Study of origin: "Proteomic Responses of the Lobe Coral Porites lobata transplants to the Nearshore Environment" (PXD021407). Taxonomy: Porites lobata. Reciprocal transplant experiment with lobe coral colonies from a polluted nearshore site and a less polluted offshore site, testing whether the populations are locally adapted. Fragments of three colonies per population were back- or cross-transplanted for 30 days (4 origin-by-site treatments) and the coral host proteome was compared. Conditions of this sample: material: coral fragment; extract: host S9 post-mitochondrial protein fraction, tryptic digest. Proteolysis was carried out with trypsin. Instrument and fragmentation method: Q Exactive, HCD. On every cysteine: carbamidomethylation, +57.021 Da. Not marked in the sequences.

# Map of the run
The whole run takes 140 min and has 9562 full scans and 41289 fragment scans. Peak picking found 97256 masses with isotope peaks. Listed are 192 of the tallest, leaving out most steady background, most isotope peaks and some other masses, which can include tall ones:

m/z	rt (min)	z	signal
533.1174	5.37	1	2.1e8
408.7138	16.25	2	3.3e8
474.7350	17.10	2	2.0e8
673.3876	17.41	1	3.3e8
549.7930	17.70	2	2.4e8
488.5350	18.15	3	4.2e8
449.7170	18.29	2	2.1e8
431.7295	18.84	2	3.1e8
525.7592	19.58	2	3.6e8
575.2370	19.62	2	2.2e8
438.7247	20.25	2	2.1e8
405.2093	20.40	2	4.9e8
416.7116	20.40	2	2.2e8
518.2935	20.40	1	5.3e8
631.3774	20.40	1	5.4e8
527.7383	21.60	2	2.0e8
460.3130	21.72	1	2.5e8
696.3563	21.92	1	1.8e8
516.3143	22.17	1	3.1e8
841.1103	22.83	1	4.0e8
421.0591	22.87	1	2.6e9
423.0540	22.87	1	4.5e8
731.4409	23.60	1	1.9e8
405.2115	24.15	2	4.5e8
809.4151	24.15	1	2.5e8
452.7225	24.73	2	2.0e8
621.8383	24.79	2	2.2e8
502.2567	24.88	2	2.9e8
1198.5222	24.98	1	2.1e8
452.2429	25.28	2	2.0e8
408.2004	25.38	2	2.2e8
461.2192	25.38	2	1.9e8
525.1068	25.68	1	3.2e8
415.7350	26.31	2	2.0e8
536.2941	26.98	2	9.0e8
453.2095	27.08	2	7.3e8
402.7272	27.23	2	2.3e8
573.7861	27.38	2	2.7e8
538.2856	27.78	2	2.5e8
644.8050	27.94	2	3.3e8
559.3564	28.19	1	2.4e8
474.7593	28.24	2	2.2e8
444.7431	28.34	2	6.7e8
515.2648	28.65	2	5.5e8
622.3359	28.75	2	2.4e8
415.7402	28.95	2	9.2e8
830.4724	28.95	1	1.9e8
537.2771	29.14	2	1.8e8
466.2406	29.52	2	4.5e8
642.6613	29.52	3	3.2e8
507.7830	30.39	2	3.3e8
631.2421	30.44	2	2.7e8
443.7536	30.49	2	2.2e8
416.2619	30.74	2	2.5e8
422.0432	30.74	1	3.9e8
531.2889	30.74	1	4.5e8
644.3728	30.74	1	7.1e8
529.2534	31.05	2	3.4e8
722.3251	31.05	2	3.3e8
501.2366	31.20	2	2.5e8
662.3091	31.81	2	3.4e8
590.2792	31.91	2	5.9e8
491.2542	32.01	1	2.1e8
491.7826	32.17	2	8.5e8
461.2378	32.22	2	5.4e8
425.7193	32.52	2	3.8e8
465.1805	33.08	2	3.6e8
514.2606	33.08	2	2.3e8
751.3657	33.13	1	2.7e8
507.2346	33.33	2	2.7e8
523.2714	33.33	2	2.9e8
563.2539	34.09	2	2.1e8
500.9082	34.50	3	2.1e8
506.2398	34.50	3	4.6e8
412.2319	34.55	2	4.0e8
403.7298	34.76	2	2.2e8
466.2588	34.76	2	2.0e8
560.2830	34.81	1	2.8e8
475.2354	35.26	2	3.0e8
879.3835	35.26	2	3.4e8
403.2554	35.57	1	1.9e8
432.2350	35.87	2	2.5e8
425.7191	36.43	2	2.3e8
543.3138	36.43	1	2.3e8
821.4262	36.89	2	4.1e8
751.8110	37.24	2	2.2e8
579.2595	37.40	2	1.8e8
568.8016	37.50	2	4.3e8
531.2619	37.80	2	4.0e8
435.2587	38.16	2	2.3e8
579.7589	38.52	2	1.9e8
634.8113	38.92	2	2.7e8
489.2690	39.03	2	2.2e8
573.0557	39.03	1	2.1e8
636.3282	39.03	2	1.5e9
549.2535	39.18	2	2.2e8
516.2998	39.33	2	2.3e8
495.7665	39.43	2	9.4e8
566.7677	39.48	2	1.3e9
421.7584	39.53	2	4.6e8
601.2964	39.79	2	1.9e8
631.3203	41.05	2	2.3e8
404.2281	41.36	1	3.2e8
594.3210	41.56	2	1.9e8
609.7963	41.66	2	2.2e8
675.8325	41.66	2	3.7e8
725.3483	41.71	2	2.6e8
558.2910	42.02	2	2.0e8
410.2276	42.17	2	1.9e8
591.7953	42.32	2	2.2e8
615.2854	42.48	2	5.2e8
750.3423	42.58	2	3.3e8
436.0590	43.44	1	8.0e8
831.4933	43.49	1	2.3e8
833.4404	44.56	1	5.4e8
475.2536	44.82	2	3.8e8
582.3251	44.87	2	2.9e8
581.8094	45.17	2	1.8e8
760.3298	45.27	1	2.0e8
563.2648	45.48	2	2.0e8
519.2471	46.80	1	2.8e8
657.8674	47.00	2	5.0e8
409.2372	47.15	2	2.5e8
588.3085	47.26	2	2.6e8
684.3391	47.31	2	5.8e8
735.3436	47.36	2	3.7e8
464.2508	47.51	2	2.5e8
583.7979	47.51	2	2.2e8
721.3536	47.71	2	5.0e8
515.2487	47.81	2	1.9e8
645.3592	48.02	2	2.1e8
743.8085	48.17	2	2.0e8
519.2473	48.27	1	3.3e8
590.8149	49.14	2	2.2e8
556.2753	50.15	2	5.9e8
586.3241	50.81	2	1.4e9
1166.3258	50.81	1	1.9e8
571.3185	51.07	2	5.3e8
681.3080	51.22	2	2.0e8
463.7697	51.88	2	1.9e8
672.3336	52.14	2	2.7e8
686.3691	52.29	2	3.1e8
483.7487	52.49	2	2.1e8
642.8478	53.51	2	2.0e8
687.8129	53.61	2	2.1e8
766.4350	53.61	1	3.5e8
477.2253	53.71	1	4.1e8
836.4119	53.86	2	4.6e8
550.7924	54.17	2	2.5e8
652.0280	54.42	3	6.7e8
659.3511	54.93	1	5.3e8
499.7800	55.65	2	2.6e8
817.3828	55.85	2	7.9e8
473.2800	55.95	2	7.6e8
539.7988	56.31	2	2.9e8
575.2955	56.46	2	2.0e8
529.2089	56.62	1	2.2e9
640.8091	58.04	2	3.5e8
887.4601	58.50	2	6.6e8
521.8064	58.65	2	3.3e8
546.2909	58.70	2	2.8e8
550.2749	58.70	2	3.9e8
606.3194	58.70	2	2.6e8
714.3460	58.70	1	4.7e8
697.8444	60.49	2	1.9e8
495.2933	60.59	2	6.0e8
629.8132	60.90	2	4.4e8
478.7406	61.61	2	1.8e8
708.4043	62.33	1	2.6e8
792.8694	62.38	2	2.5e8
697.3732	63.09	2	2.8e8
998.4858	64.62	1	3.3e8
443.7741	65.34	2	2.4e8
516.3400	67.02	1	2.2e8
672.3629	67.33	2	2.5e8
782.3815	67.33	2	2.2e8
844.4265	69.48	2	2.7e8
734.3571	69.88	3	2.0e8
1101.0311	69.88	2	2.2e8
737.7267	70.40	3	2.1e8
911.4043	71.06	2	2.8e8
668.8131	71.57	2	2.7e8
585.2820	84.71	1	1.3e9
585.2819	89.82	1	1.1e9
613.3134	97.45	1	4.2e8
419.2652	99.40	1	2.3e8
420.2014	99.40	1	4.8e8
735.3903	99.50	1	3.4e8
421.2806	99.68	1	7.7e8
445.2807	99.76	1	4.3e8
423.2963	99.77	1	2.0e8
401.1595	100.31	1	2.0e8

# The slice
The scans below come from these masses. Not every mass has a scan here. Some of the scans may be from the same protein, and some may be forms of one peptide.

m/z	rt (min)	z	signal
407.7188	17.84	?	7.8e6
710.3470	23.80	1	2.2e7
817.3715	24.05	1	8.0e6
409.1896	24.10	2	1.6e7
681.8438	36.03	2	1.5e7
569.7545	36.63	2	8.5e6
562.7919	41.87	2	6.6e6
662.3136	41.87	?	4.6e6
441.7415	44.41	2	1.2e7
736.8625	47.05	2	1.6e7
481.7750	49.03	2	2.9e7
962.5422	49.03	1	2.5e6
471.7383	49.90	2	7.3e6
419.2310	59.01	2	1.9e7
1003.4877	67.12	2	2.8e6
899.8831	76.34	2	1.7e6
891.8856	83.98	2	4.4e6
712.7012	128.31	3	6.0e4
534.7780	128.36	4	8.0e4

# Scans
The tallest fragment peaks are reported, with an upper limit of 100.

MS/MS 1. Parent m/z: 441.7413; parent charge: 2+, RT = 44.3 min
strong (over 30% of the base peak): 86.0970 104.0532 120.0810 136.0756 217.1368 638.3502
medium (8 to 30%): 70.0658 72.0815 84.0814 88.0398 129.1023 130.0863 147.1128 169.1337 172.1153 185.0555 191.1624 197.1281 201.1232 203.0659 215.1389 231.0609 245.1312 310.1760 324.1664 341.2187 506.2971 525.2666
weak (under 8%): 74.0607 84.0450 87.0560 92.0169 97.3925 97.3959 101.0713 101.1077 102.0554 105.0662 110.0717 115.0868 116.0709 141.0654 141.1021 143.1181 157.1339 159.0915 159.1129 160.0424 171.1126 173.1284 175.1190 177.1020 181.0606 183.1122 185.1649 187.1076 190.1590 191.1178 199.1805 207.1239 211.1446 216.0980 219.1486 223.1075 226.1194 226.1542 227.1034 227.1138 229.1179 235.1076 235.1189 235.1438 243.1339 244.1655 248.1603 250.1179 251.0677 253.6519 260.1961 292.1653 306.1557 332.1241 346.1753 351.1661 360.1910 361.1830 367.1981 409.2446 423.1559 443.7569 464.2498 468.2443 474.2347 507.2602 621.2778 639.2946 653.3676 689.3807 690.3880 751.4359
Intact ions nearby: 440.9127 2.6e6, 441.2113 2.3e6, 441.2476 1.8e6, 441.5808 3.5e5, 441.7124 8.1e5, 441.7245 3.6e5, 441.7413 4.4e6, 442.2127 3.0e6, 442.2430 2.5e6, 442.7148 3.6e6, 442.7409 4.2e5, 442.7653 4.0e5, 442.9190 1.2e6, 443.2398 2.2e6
Peaks accounted for: 86.10 is imm(L/I); 217.14 is a2; 104.05 is imm(M); 136.08 is imm(Y); 638.35 is y6; 129.10 is y1-H2O; 147.11 is y1; 245.13 is b2; 310.18 is y2; 525.27 is y5; 84.08 is imm(K-NH3); 130.09 is y1-NH3; 751.44 is y7; 367.20 is y3; 216.10 is internal GTG; 292.17 is y2-H2O; 468.24 is y4; 507.26 is y5-H2O; 143.12 is internal LG-CO; 74.06 is imm(T); 101.11 is imm(K); 171.11 is internal LG
Best match: MLLGTGYK
Reliability: high
Source protein: aspartate transaminase (PLOB_00016960, A0ABN8R983)

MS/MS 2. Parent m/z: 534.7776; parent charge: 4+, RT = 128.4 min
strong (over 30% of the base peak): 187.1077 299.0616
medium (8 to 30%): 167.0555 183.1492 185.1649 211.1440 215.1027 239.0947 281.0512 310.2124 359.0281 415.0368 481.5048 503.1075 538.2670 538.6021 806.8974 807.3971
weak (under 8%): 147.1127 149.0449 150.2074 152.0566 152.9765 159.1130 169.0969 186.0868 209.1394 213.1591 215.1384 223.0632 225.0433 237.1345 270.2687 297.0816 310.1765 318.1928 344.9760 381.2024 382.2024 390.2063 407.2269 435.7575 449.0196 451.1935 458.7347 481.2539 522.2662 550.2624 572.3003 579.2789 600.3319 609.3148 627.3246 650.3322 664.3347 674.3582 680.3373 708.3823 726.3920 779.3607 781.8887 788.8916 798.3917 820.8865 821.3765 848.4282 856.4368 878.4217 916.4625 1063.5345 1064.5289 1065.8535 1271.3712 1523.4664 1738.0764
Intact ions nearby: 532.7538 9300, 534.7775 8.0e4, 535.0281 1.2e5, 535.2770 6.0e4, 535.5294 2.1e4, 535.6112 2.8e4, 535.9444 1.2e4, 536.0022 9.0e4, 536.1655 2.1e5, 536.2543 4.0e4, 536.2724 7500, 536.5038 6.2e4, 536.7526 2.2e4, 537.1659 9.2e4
Peaks accounted for: 187.11 is a2; 807.40 is y13++ M+1; 806.90 is y13++; 538.60 is y13+++ M+1; 538.27 is y13+++; 310.21 is internal VPL; 481.50 is y16++++ M+1; 215.10 is b2; 481.25 is y16++++; 147.11 is y1; 650.33 is y10++; 680.34 is y5; 310.18 is y2; 1064.53 is y8 M+1; 916.46 is y7; 1063.53 is y8; 550.26 is internal PTDHV; 451.19 is internal PTDH; 856.44 is y14++; 407.23 is b4-H2O; 390.21 is y6++; 458.73 is y7++; 674.36 is y17+++
Best match: DVPLVPTDHVFHVNQQYK
Reliability: high
Source protein: aspartate transaminase (PLOB_00016960, A0ABN8R983)

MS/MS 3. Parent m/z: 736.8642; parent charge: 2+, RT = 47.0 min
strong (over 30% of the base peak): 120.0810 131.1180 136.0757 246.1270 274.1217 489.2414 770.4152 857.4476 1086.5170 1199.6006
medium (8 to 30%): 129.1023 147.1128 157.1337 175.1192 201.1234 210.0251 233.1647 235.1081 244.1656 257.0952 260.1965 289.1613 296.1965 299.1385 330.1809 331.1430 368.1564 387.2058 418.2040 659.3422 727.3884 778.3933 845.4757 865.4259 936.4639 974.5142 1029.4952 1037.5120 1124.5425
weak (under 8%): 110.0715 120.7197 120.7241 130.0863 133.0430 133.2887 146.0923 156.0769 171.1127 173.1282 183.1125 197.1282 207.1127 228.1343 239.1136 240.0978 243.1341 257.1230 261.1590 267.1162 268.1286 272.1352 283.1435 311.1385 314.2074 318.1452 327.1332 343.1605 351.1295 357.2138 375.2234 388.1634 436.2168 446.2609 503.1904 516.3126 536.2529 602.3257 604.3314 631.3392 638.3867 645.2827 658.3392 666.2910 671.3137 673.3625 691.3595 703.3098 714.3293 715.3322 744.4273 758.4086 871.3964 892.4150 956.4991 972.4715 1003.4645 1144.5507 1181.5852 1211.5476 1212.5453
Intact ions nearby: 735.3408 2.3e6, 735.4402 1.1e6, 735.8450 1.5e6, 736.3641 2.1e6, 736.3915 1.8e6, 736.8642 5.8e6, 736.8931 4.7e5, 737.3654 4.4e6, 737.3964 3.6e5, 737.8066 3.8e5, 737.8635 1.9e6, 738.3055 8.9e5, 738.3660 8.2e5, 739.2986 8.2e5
Peaks accounted for: 274.12 is b2; 1086.52 is y11; 1199.60 is y12; 857.45 is y8; 770.42 is y7; 489.24 is y4; 246.13 is a2; 1029.50 is y10; 289.16 is y2; 418.20 is y3; 331.14 is internal CLG; 1037.51 is b11-H2O; 387.21 is b3; 175.12 is y1; 602.33 is y5; 972.47 is y9; 343.16 is internal LGGD; 133.04 is imm(C(cam)); 388.16 is internal CLGG; 673.36 is y6; 671.31 is y13-H2O++; 171.11 is internal LG; 871.40 is b9; 228.13 is internal LGG; 1181.59 is y12-H2O; 703.31 is b7; 272.14 is y2-NH3
Best match: LCLGGDSPAIAENR
Reliability: high
Source protein: aspartate transaminase (PLOB_00016960, A0ABN8R983)
Probable second peptide in the scan: QQQIETLDQQLK [z=2] - 147.11 is y1; 257.12 is b2; 260.20 is y2; 516.31 is y4; 631.34 is y5; 744.43 is y6; 845.48 is y7; 974.51 is y8

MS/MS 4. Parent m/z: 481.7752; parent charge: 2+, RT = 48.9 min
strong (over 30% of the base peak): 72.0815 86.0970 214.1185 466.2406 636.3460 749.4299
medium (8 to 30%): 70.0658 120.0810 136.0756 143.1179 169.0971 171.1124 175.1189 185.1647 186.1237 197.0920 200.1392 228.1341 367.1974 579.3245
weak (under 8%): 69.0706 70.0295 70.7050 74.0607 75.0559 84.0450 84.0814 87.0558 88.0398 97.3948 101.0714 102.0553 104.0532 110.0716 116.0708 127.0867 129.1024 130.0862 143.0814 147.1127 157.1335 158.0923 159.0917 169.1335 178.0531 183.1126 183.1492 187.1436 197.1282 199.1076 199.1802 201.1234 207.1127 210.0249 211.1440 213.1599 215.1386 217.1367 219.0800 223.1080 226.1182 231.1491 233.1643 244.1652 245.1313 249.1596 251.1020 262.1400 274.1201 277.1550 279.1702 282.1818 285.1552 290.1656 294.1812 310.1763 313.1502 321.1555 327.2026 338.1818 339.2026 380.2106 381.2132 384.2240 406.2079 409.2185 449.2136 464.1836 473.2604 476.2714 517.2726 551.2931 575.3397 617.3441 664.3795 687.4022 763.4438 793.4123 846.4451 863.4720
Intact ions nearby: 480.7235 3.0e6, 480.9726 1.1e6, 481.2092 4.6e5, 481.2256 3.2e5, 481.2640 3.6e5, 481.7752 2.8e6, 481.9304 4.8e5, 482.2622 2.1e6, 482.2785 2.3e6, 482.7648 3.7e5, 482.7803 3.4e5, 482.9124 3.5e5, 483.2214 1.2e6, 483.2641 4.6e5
Peaks accounted for: 72.08 is imm(V); 214.12 is b2; 86.10 is imm(L/I); 636.35 is y6; 466.24 is y4; 749.43 is y7; 143.12 is internal LG-CO; 197.09 is b2-NH3; 579.32 is y5; 136.08 is imm(Y); 175.12 is y1; 200.14 is internal NL-CO; 367.20 is b4-NH3; 171.11 is internal LG; 186.12 is a2; 228.13 is internal NL; 338.18 is y2; 87.06 is imm(N); 285.16 is internal NLG; 863.47 is y8; 327.20 is b3; 321.16 is y2-NH3; 409.22 is y3; 384.22 is b4; 310.18 is b3-NH3; 158.09 is y1-NH3; 449.21 is y4-NH3; 846.45 is y8-NH3; 290.17 is y5++; 473.26 is precursor-NH3++
Best match: VNLGIGAYR
Reliability: high
Source protein: aspartate transaminase (PLOB_00016960, A0ABN8R983)

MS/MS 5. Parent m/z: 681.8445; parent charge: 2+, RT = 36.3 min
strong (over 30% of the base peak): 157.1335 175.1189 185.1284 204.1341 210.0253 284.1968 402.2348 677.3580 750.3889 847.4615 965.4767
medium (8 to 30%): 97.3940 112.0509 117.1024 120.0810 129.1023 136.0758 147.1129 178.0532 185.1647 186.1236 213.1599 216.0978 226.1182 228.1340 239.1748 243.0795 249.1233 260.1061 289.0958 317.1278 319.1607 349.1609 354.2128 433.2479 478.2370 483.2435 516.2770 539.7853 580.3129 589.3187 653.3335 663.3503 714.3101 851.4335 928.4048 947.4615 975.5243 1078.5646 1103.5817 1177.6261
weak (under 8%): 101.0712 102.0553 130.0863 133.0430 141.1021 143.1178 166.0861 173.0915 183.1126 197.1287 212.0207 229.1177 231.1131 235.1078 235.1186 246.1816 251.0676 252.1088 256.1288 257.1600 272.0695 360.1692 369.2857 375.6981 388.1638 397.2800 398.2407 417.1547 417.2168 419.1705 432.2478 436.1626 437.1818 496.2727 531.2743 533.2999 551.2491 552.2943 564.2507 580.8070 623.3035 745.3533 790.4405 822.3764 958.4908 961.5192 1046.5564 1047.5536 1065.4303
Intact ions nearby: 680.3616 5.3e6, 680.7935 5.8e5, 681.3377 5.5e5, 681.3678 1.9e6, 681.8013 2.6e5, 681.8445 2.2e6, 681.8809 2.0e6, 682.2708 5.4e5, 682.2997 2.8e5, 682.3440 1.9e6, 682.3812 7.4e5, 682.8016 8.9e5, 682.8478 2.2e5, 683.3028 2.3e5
Peaks accounted for: 677.36 is y7; 847.46 is y9; 175.12 is y1; 1103.58 is y12; 975.52 is y10; 260.11 is b2; 317.13 is b3; 516.28 is y5-NH3; 360.17 is a4; 790.44 is y8; 101.07 is imm(Q); 388.16 is b4; 552.29 is y12++; 958.49 is y10-NH3; 623.30 is y13-H2O++; 533.30 is y5; 133.04 is imm(C(cam)); 1047.55 is y11 M+1; 1046.56 is y11
Best match: VCGAQGISGTGSLR
Reliability: high
Source protein: aspartate transaminase (PLOB_00016960, A0ABN8R983)

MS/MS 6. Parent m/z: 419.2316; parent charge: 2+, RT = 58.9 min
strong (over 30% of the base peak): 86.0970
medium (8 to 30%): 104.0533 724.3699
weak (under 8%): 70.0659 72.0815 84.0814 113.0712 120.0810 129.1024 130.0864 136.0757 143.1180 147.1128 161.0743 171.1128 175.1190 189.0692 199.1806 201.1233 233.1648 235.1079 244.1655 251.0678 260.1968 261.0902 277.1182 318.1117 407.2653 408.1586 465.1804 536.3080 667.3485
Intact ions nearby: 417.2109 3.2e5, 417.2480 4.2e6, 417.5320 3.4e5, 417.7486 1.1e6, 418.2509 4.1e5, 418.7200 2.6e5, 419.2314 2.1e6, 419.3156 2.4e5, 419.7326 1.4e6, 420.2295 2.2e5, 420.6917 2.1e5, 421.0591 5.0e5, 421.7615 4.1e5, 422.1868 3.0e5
Peaks accounted for: 86.10 is imm(L/I); 724.37 is y6; 104.05 is imm(M); 147.11 is y1; 171.11 is b2; 120.08 is imm(F); 260.20 is y2; 143.12 is a2; 407.27 is y3; 129.10 is y1-H2O; 318.11 is internal GME; 130.09 is y1-NH3; 667.35 is y5; 84.08 is imm(K-NH3); 189.07 is internal GM; 536.31 is y4; 261.09 is internal ME; 465.18 is internal GMEF; 408.16 is internal MEF; 277.12 is internal EF; 161.07 is internal GM-CO
Best match: LGMEFLK
Reliability: high
Source protein: aspartate transaminase (PLOB_00016960, A0ABN8R983)

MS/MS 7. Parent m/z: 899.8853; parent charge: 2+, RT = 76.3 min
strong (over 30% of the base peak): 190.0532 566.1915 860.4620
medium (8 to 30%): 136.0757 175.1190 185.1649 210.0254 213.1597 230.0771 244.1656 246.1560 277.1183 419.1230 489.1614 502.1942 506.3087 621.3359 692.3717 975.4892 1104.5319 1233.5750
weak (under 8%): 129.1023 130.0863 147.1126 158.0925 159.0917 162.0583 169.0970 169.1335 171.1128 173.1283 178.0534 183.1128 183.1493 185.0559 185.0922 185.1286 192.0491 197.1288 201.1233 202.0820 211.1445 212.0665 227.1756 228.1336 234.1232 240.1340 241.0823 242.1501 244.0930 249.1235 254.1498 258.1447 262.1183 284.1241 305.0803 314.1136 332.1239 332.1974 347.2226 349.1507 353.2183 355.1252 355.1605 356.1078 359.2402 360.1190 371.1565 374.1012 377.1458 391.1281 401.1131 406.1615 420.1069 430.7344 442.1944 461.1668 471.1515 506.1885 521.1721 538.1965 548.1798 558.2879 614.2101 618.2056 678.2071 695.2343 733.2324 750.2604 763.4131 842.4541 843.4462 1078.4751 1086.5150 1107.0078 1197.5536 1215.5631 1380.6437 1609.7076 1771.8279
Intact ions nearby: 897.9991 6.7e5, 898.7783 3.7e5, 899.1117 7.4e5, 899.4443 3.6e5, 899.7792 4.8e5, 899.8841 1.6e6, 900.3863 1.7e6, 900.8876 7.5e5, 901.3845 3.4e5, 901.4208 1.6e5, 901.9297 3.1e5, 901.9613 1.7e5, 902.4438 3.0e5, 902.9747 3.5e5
Peaks accounted for: 860.46 is y8; 190.05 is b1; 566.19 is b4; 506.31 is y4; 975.49 is y9; 1104.53 is y10; 1233.58 is y11; 419.12 is b3; 230.08 is internal DN; 175.12 is y1; 246.16 is y2; 621.34 is y5; 692.37 is y6; 502.19 is b4-CH4SO; 277.12 is internal FE; 359.24 is y3; 1380.64 is y12; 391.13 is a3; 305.08 is b2; 377.15 is internal DNF; 202.08 is internal DN-CO; 1215.56 is y11-H2O; 678.21 is b5-NH3; 1086.52 is y10-H2O; 355.16 is internal DPAA; 162.06 is a1; 355.13 is b3-CH4SO; 506.19 is internal DNFE; 401.11 is b3-H2O; 538.20 is a4; 240.13 is internal PAA; 262.12 is internal NF; 763.41 is y7; 430.73 is y8++; 548.18 is b4-H2O; 249.12 is internal FE-CO; 1609.71 is y14; 169.10 is internal PA; 695.23 is b5; 185.13 is internal LA; 241.08 is b2-CH4SO; 234.12 is internal NF-CO; 332.20 is internal FLA; 406.16 is internal FEE; 842.45 is y8-H2O; 158.09 is y1-NH3; 284.12 is internal DPA
Best match: (+42.01)-M(+15.99)DNFEEDPAADFLAR
Reliability: high
Source protein: Clathrin light chain (PLOB_00010779, A0ABN8QWG7)

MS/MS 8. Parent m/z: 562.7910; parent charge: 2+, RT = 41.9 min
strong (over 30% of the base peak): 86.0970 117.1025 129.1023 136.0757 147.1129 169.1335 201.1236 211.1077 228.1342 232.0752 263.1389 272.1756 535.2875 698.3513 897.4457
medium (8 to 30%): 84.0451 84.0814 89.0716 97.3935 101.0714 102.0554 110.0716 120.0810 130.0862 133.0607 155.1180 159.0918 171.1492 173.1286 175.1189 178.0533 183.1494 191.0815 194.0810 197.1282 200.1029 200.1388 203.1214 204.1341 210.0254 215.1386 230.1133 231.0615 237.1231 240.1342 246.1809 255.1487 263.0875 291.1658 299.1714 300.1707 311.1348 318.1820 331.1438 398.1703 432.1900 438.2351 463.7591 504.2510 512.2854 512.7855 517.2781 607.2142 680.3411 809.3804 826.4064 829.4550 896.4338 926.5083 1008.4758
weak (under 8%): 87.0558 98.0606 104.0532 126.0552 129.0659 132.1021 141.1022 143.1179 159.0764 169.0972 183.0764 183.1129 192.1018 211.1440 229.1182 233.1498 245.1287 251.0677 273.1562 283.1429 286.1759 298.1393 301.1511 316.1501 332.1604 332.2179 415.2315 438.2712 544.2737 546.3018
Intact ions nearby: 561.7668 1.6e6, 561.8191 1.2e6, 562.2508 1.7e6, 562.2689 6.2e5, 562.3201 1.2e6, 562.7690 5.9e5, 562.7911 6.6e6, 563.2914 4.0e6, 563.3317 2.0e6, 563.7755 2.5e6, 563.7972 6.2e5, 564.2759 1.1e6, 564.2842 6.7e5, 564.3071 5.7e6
Peaks accounted for: 228.13 is b2; 535.29 is y5; 897.45 is y8; 211.11 is b2-NH3; 129.10 is y1-H2O; 136.08 is imm(Y); 147.11 is y1; 698.35 is y6; 291.17 is y3; 504.25 is y9-H2O++; 84.08 is imm(K-NH3); 101.07 is imm(Q); 120.08 is imm(F); 299.17 is b3; 204.13 is y2; 809.38 is y7-NH3; 438.24 is y4; 84.05 is imm(Q-NH3); 130.09 is y1-NH3; 200.14 is a2; 826.41 is y7; 680.34 is y6-H2O; 1008.48 is y9-NH3; 517.28 is y5-H2O; 332.16 is internal PFS; 273.16 is y3-H2O
Best match: VQAQYPFSGK
Reliability: high
Source protein: Adapter molecule Crk (PLOB_00006485, A0ABN8NA14)

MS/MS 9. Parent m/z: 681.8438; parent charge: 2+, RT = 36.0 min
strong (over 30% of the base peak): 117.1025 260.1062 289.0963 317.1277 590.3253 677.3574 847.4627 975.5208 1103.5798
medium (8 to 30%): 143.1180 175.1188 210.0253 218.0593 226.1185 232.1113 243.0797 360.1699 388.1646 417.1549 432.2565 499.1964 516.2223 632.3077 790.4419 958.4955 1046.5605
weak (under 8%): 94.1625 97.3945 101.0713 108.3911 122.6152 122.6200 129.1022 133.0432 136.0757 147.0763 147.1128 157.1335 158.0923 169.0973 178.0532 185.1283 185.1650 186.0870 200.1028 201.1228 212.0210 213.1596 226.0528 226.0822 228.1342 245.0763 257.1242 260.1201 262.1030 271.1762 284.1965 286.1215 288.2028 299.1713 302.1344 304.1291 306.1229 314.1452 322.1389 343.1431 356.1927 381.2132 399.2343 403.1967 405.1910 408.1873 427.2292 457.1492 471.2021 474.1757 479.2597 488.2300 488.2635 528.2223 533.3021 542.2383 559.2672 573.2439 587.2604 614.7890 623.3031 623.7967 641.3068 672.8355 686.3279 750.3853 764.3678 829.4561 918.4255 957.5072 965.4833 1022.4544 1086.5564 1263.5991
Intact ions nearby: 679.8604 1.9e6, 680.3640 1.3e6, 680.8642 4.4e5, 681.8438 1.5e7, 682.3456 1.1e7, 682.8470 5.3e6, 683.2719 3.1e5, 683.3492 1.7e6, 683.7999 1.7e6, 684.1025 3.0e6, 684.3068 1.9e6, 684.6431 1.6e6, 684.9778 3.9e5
The same precursor as scan 5 and at about the same time. Recurring here: that scan's y1, y5, y7, y8, y9, y10, y11 and y12.
Peaks accounted for: 847.46 is y9; 677.36 is y7; 1103.58 is y12; 260.11 is b2; 975.52 is y10; 317.13 is b3; 289.10 is internal CGA; 590.33 is y6; 232.11 is a2; 388.16 is b4; 790.44 is y8; 417.15 is internal CGAQ; 360.17 is a4; 218.06 is internal CG; 1046.56 is y11; 958.50 is y10-NH3; 175.12 is y1; 499.20 is b5-NH3; 432.26 is y4; 632.31 is y13++; 516.22 is b5; 623.30 is y13-H2O++; 101.07 is imm(Q); 133.04 is imm(C(cam)); 533.30 is y5; 1086.56 is y12-NH3; 623.80 is y13-NH3++; 288.20 is y2; 257.12 is internal GAQ; 957.51 is y10-H2O; 573.24 is b6; 672.84 is precursor-H2O++; 479.26 is y10-H2O++; 1263.60 is y13; 314.15 is internal GAQG; 488.23 is a5; 488.26 is y10++; 200.10 is internal AQ; 829.46 is y9-H2O; 299.17 is internal QGI; 686.33 is b7; 201.12 is internal IS; 186.09 is internal QG; 271.18 is y2-NH3; 158.09 is y1-NH3
Best match: VCGAQGISGTGSLR
Reliability: high
Source protein: aspartate transaminase (PLOB_00016960, A0ABN8R983)

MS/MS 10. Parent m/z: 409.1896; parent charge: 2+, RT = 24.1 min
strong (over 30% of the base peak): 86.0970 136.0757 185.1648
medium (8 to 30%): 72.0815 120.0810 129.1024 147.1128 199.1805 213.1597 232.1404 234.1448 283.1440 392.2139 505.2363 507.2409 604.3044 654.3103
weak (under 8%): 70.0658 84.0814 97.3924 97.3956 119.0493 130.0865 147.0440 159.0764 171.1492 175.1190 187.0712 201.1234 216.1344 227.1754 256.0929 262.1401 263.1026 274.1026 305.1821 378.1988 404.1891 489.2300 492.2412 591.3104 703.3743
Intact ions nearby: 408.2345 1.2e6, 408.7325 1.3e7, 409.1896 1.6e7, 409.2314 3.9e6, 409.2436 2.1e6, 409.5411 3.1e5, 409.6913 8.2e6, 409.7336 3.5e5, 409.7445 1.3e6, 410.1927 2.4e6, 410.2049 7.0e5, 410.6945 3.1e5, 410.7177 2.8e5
Peaks accounted for: 136.08 is imm(Y); 283.14 is a2; 120.08 is imm(F); 507.24 is y5; 147.11 is y1; 234.14 is y2; 654.31 is y6; 129.10 is y1-H2O; 392.21 is y4; 84.08 is imm(K-NH3); 216.13 is y2-H2O; 130.09 is y1-NH3; 305.18 is y3; 256.09 is internal DSA-H2O; 159.08 is internal SA; 489.23 is y5-H2O; 263.10 is internal FD; 274.10 is internal DSA
Best match: YFDSASK
Reliability: high
Source protein: aspartate transaminase (PLOB_00016960, A0ABN8R983)
Probable second peptide in the scan: IVVTGDGR [z=2] - 175.12 is y1; 213.16 is b2; 232.14 is y2; 404.19 is y4; 505.24 is y5; 604.30 is y6; 703.37 is y7

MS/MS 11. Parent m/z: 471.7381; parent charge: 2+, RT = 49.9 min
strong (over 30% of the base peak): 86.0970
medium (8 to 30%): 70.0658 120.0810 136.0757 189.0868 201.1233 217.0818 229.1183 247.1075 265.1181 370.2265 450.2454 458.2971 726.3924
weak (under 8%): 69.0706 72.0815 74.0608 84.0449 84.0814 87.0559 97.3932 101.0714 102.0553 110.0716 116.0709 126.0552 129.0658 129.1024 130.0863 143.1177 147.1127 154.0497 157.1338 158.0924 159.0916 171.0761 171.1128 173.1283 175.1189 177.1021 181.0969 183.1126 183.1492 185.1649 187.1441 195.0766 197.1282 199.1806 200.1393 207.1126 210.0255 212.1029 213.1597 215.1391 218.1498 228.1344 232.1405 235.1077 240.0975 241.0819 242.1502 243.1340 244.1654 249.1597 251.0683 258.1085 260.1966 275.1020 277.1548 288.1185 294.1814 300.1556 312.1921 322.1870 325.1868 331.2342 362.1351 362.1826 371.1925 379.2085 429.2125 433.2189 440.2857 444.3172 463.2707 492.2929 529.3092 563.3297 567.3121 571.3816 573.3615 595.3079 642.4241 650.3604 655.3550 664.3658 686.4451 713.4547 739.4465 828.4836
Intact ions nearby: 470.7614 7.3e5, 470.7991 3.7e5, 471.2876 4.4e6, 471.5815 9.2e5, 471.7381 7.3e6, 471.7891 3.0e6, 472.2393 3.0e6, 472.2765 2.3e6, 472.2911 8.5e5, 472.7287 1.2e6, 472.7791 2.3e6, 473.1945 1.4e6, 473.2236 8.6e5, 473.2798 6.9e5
Peaks accounted for: 86.10 is imm(L/I); 136.08 is imm(Y); 217.08 is b2; 189.09 is a2; 120.08 is imm(F); 726.39 is y6; 492.29 is y4; 655.36 is y5; 175.12 is y1; 288.12 is b3; 84.04 is imm(E-H2O); 379.21 is y3; 102.06 is imm(E); 232.14 is y2; 158.09 is y1-NH3; 362.18 is y3-NH3
Best match: SEAYLFGR
Reliability: high
Source protein: Adapter molecule Crk (PLOB_00006485, A0ABN8NA14)
Probable second peptide in the scan: IDAALPTIK [z=2] - 147.11 is y1; 229.12 is b2; 260.20 is y2; 300.16 is b3; 371.19 is b4; 458.30 is y4; 571.38 is y5; 713.45 is y7; 828.48 is y8

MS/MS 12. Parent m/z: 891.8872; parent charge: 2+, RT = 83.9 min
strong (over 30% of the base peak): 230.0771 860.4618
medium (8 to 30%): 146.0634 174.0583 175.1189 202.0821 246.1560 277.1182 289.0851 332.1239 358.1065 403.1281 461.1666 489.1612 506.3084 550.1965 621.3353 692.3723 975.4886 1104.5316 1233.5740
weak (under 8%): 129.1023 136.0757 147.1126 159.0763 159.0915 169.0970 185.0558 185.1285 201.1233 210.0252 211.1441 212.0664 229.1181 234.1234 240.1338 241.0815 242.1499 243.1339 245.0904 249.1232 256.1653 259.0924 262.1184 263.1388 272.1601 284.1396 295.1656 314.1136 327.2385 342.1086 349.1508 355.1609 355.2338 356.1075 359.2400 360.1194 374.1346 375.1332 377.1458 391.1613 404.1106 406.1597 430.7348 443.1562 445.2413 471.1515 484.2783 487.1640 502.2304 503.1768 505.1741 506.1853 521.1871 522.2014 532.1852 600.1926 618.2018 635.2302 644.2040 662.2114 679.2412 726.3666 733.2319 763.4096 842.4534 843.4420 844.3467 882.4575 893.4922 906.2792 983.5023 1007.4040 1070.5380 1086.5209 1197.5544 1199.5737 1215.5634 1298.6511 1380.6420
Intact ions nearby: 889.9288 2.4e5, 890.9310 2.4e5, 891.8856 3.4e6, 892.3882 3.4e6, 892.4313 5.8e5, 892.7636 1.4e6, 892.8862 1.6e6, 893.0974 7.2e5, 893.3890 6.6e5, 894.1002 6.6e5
Compared with scan 7, this peptide measures about 16.00 Da lighter. Recurring here: scan 7's y6, y7, y8, y8++, y9, y10, y11 and y12. Shifted by that mass: that scan's b1 to 174.06, b2 to 289.09, b3 to 403.13, b4 to 550.20, b5 to 679.24.
Peaks accounted for: 860.46 is y8; 230.08 is internal DN; 403.13 is b3; 174.06 is b1; 975.49 is y9; 550.20 is b4; 1233.57 is y11; 506.31 is y4; 1104.53 is y10; 246.16 is y2; 175.12 is y1; 289.09 is b2; 621.34 is y5; 146.06 is a1; 277.12 is internal FE; 202.08 is internal DN-CO; 692.37 is y6; 375.13 is a3; 359.24 is y3; 522.20 is a4; 1215.56 is y11-H2O; 1380.64 is y12; 234.12 is internal NF-CO; 355.16 is internal DPAA; 662.21 is b5-NH3; 1086.52 is y10-H2O; 377.15 is internal DNF; 763.41 is y7; 506.19 is internal DNFE; 249.12 is internal FE-CO; 521.19 is internal FEED; 679.24 is b5; 262.12 is internal NF; 391.16 is internal NFE; 430.73 is y8++; 532.19 is b4-H2O; 406.16 is internal FEE; 842.45 is y8-H2O; 843.44 is y8-NH3; 502.23 is internal PAADF; 259.09 is internal EE; 169.10 is internal PA; 240.13 is internal PAA; 906.28 is b7-NH3; 185.13 is internal LA; 241.08 is internal EE-H2O
Best match: (+42.01)-MDNFEEDPAADFLAR
Reliability: high
Source protein: Clathrin light chain (PLOB_00010779, A0ABN8QWG7)

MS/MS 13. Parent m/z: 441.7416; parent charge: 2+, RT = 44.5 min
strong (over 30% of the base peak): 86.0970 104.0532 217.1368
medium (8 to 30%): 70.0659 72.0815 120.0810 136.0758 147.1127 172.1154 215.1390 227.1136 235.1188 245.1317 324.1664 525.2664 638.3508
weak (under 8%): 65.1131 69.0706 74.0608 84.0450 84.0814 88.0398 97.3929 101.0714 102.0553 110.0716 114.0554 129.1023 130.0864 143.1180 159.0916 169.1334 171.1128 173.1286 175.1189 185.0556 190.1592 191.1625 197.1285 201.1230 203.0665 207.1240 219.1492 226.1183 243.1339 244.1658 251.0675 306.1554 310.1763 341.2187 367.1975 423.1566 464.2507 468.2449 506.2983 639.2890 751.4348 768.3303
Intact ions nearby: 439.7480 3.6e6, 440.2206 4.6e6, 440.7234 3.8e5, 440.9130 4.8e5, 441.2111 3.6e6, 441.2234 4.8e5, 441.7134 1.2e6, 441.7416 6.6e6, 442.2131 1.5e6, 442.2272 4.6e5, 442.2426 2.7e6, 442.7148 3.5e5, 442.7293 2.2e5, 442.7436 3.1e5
Same precursor as scan 1 and at about the same time. The peaks in common include that scan's b2, y1, y2, y3, y4, y5, y6 and y7.
Peaks accounted for: 86.10 is imm(L/I); 217.14 is a2; 104.05 is imm(M); 638.35 is y6; 136.08 is imm(Y); 525.27 is y5; 245.13 is b2; 147.11 is y1; 129.10 is y1-H2O; 130.09 is y1-NH3; 751.43 is y7; 84.08 is imm(K-NH3); 310.18 is y2; 367.20 is y3; 468.24 is y4; 171.11 is internal LG; 74.06 is imm(T); 143.12 is internal LG-CO
Best match: MLLGTGYK
Reliability: high
Source protein: aspartate transaminase (PLOB_00016960, A0ABN8R983)

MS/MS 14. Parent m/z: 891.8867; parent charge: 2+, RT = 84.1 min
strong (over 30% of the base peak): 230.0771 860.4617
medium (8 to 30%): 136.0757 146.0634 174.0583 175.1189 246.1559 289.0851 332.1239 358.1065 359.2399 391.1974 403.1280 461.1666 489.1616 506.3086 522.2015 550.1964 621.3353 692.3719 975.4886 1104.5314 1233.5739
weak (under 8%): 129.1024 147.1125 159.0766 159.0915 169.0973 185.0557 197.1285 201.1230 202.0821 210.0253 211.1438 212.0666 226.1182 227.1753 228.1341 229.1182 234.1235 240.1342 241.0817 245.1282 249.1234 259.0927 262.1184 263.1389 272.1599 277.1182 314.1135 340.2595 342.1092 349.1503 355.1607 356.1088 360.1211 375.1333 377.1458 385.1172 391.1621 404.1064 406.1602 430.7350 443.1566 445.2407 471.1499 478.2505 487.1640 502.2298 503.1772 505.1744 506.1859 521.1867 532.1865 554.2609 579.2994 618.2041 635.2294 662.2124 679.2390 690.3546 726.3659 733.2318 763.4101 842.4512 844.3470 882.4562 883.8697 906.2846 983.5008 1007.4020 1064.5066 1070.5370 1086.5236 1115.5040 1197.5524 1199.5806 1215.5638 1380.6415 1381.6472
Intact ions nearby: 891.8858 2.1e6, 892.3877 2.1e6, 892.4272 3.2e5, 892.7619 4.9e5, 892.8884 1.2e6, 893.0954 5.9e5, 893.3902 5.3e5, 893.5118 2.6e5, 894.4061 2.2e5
Same precursor as scan 12 and at about the same time. Shared peaks include that scan's y6, y7, y8, y8++, y9, y10, y11 and y12.
Peaks accounted for: 860.46 is y8; 230.08 is internal DN; 403.13 is b3; 975.49 is y9; 1233.57 is y11; 174.06 is b1; 506.31 is y4; 550.20 is b4; 1104.53 is y10; 246.16 is y2; 175.12 is y1; 621.34 is y5; 289.09 is b2; 146.06 is a1; 692.37 is y6; 359.24 is y3; 522.20 is a4; 375.13 is a3; 202.08 is internal DN-CO; 277.12 is internal FE; 355.16 is internal DPAA; 234.12 is internal NF-CO; 1215.56 is y11-H2O; 662.21 is b5-NH3; 1086.52 is y10-H2O; 1381.65 is y12 M+1; 377.15 is internal DNF; 1380.64 is y12; 506.19 is internal DNFE; 763.41 is y7; 679.24 is b5; 521.19 is internal FEED; 262.12 is internal NF; 249.12 is internal FE-CO; 842.45 is y8-H2O; 532.19 is b4-H2O; 430.74 is y8++; 391.16 is internal NFE; 906.28 is b7-NH3; 502.23 is internal PAADF; 259.09 is internal EE; 169.10 is internal PA; 240.13 is internal PAA; 406.16 is internal FEE; 385.12 is b3-H2O; 241.08 is internal EE-H2O
Best match: (+42.01)-MDNFEEDPAADFLAR
Reliability: high
Source protein: Clathrin light chain (PLOB_00010779, A0ABN8QWG7)

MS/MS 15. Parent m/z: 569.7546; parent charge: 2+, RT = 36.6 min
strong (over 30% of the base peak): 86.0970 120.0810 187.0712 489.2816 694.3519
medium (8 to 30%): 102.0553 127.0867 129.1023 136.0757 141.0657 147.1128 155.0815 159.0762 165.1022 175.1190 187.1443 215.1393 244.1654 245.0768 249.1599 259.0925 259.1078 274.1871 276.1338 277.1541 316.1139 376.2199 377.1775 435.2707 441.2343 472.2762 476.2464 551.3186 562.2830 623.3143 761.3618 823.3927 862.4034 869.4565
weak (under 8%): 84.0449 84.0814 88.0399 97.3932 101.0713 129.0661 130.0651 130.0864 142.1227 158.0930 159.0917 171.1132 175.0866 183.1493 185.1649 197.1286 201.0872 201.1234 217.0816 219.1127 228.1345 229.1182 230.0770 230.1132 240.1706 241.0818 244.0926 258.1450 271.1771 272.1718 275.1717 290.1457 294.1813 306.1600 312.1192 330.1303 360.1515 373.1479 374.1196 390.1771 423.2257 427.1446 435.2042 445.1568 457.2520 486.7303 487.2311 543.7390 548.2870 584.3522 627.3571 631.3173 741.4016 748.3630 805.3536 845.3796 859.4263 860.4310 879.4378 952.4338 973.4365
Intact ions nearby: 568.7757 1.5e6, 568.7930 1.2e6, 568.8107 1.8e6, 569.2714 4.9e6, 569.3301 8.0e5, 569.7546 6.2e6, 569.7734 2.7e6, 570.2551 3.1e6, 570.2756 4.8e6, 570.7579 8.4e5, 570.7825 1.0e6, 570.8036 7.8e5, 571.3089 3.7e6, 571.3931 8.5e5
Peaks accounted for: 120.08 is imm(F); 694.35 is y6; 187.07 is b2; 623.31 is y5; 175.12 is y1; 476.25 is y4; 377.18 is y3; 823.39 is y7; 159.08 is a2; 102.06 is imm(E); 316.11 is b3; 84.04 is imm(E-H2O); 952.43 is y8; 374.12 is internal DEE; 445.16 is b4; 330.13 is internal EEA; 312.12 is internal EEA-H2O; 427.14 is b4-H2O; 290.15 is y2; 88.04 is imm(D); 360.15 is y3-NH3; 158.09 is y1-NH3
Best match: ADEEAFVSDR
Reliability: high
Source protein: Clathrin light chain (PLOB_00010779, A0ABN8QWG7)

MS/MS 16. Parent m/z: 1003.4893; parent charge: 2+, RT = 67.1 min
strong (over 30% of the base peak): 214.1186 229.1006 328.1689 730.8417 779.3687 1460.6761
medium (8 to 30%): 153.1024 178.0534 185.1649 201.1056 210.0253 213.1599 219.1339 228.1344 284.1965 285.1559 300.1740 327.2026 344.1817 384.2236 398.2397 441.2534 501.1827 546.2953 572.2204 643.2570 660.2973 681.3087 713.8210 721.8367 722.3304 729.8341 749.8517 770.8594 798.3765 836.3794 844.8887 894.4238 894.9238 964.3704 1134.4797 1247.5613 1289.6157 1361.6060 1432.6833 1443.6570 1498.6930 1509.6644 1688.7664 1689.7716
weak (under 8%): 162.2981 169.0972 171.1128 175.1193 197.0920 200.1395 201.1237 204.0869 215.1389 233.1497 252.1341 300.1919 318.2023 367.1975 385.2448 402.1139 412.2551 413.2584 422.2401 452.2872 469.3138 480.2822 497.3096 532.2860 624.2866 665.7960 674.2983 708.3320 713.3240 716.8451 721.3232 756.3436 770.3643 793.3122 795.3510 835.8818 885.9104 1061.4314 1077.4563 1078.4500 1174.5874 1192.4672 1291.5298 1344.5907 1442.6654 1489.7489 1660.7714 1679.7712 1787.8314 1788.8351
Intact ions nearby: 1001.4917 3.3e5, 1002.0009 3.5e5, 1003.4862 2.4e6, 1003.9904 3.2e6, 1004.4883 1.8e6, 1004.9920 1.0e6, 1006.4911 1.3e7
Relative to scan 4, this peptide measures about 1043.43 Da heavier. Recurring here: scan 4's b2, b3 and b4. Shifted by that mass: that scan's y4 to 1509.66 (y14 here), y6 to 1679.77 (y16 here).
Peaks accounted for: 1460.68 is b14; 229.10 is internal PM; 328.17 is internal PMV; 730.84 is b14++; 779.37 is b15++; 214.12 is b2; 844.89 is b16++; 722.33 is b14-NH3++; 546.30 is y5; 201.11 is internal PM-CO; 894.92 is b17++ M+1; 213.16 is internal VL; 1443.66 is b14-NH3; 894.42 is b17++; 1289.62 is b12; 285.16 is internal NLG; 441.25 is internal PMVL; 836.38 is b16-NH3++; 1509.66 is y14; 770.86 is b15-NH3++; 384.22 is b4; 1689.77 is b16 M+1; 398.24 is internal NLGI; 185.16 is internal VL-CO; 228.13 is internal NL; 327.20 is b3; 1688.77 is b16; 1432.68 is a14; 721.84 is b14-H2O++; 284.20 is internal LGI; 219.13 is y2; 497.31 is b5; 367.20 is b4-NH3; 480.28 is b5-NH3; 1442.67 is b14-H2O; 885.91 is b17-NH3++; 201.12 is y2-H2O; 197.09 is b2-NH3; 200.14 is internal NL-CO; 300.19 is y3-H2O; 1788.84 is b17 M+1; 1174.59 is b11; 469.31 is a5; 171.11 is internal LG; 1660.77 is a16; 770.36 is b15-H2O++; 835.88 is b16-H2O++; 1679.77 is y16; 1787.83 is b17; 318.20 is y3
Best match: VNLGIGAYRDDDGNPMVLS
Reliability: high
Source protein: aspartate transaminase (PLOB_00016960, A0ABN8R983)

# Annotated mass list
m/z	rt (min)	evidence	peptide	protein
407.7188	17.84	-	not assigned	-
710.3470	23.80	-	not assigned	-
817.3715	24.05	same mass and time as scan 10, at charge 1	YFDSASK	aspartate transaminase (A0ABN8R983)
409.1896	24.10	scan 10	YFDSASK	aspartate transaminase (A0ABN8R983)
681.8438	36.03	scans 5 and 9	VCGAQGISGTGSLR	aspartate transaminase (A0ABN8R983)
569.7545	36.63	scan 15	ADEEAFVSDR	Clathrin light chain (A0ABN8QWG7)
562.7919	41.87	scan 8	VQAQYPFSGK	Adapter molecule Crk (A0ABN8NA14)
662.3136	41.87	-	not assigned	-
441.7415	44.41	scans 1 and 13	MLLGTGYK	aspartate transaminase (A0ABN8R983)
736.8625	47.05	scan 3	LCLGGDSPAIAENR	aspartate transaminase (A0ABN8R983)
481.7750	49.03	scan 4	VNLGIGAYR	aspartate transaminase (A0ABN8R983)
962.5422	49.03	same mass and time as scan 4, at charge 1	VNLGIGAYR	aspartate transaminase (A0ABN8R983)
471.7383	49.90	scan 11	SEAYLFGR	Adapter molecule Crk (A0ABN8NA14)
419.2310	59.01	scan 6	LGMEFLK	aspartate transaminase (A0ABN8R983)
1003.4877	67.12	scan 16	VNLGIGAYRDDDGNPMVLS	aspartate transaminase (A0ABN8R983)
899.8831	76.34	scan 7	(+42.01)-M(+15.99)DNFEEDPAADFLAR	Clathrin light chain (A0ABN8QWG7)
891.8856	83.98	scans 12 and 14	(+42.01)-MDNFEEDPAADFLAR	Clathrin light chain (A0ABN8QWG7)
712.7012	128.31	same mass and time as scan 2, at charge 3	DVPLVPTDHVFHVNQQYK	aspartate transaminase (A0ABN8R983)
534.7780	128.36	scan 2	DVPLVPTDHVFHVNQQYK	aspartate transaminase (A0ABN8R983)

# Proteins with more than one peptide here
- Scans 1, 2, 3, 4, 5, 6, 9, 10, 13 and 16: 8 peptides of aspartate transaminase (PLOB_00016960, A0ABN8R983). These scans cover residues 9-26, 34-52, 90-124, 145-152 and 161-167 of its 306 residues.
- Scans 7, 12, 14 and 15: 2 peptides of Clathrin light chain (PLOB_00010779, A0ABN8QWG7). These scans cover residues 1-15 and 131-140 of its 188 residues.
- Scans 8 and 11: 2 peptides of Adapter molecule Crk (PLOB_00006485, A0ABN8NA14). These scans cover residues 21-28 and 104-113 of its 297 residues.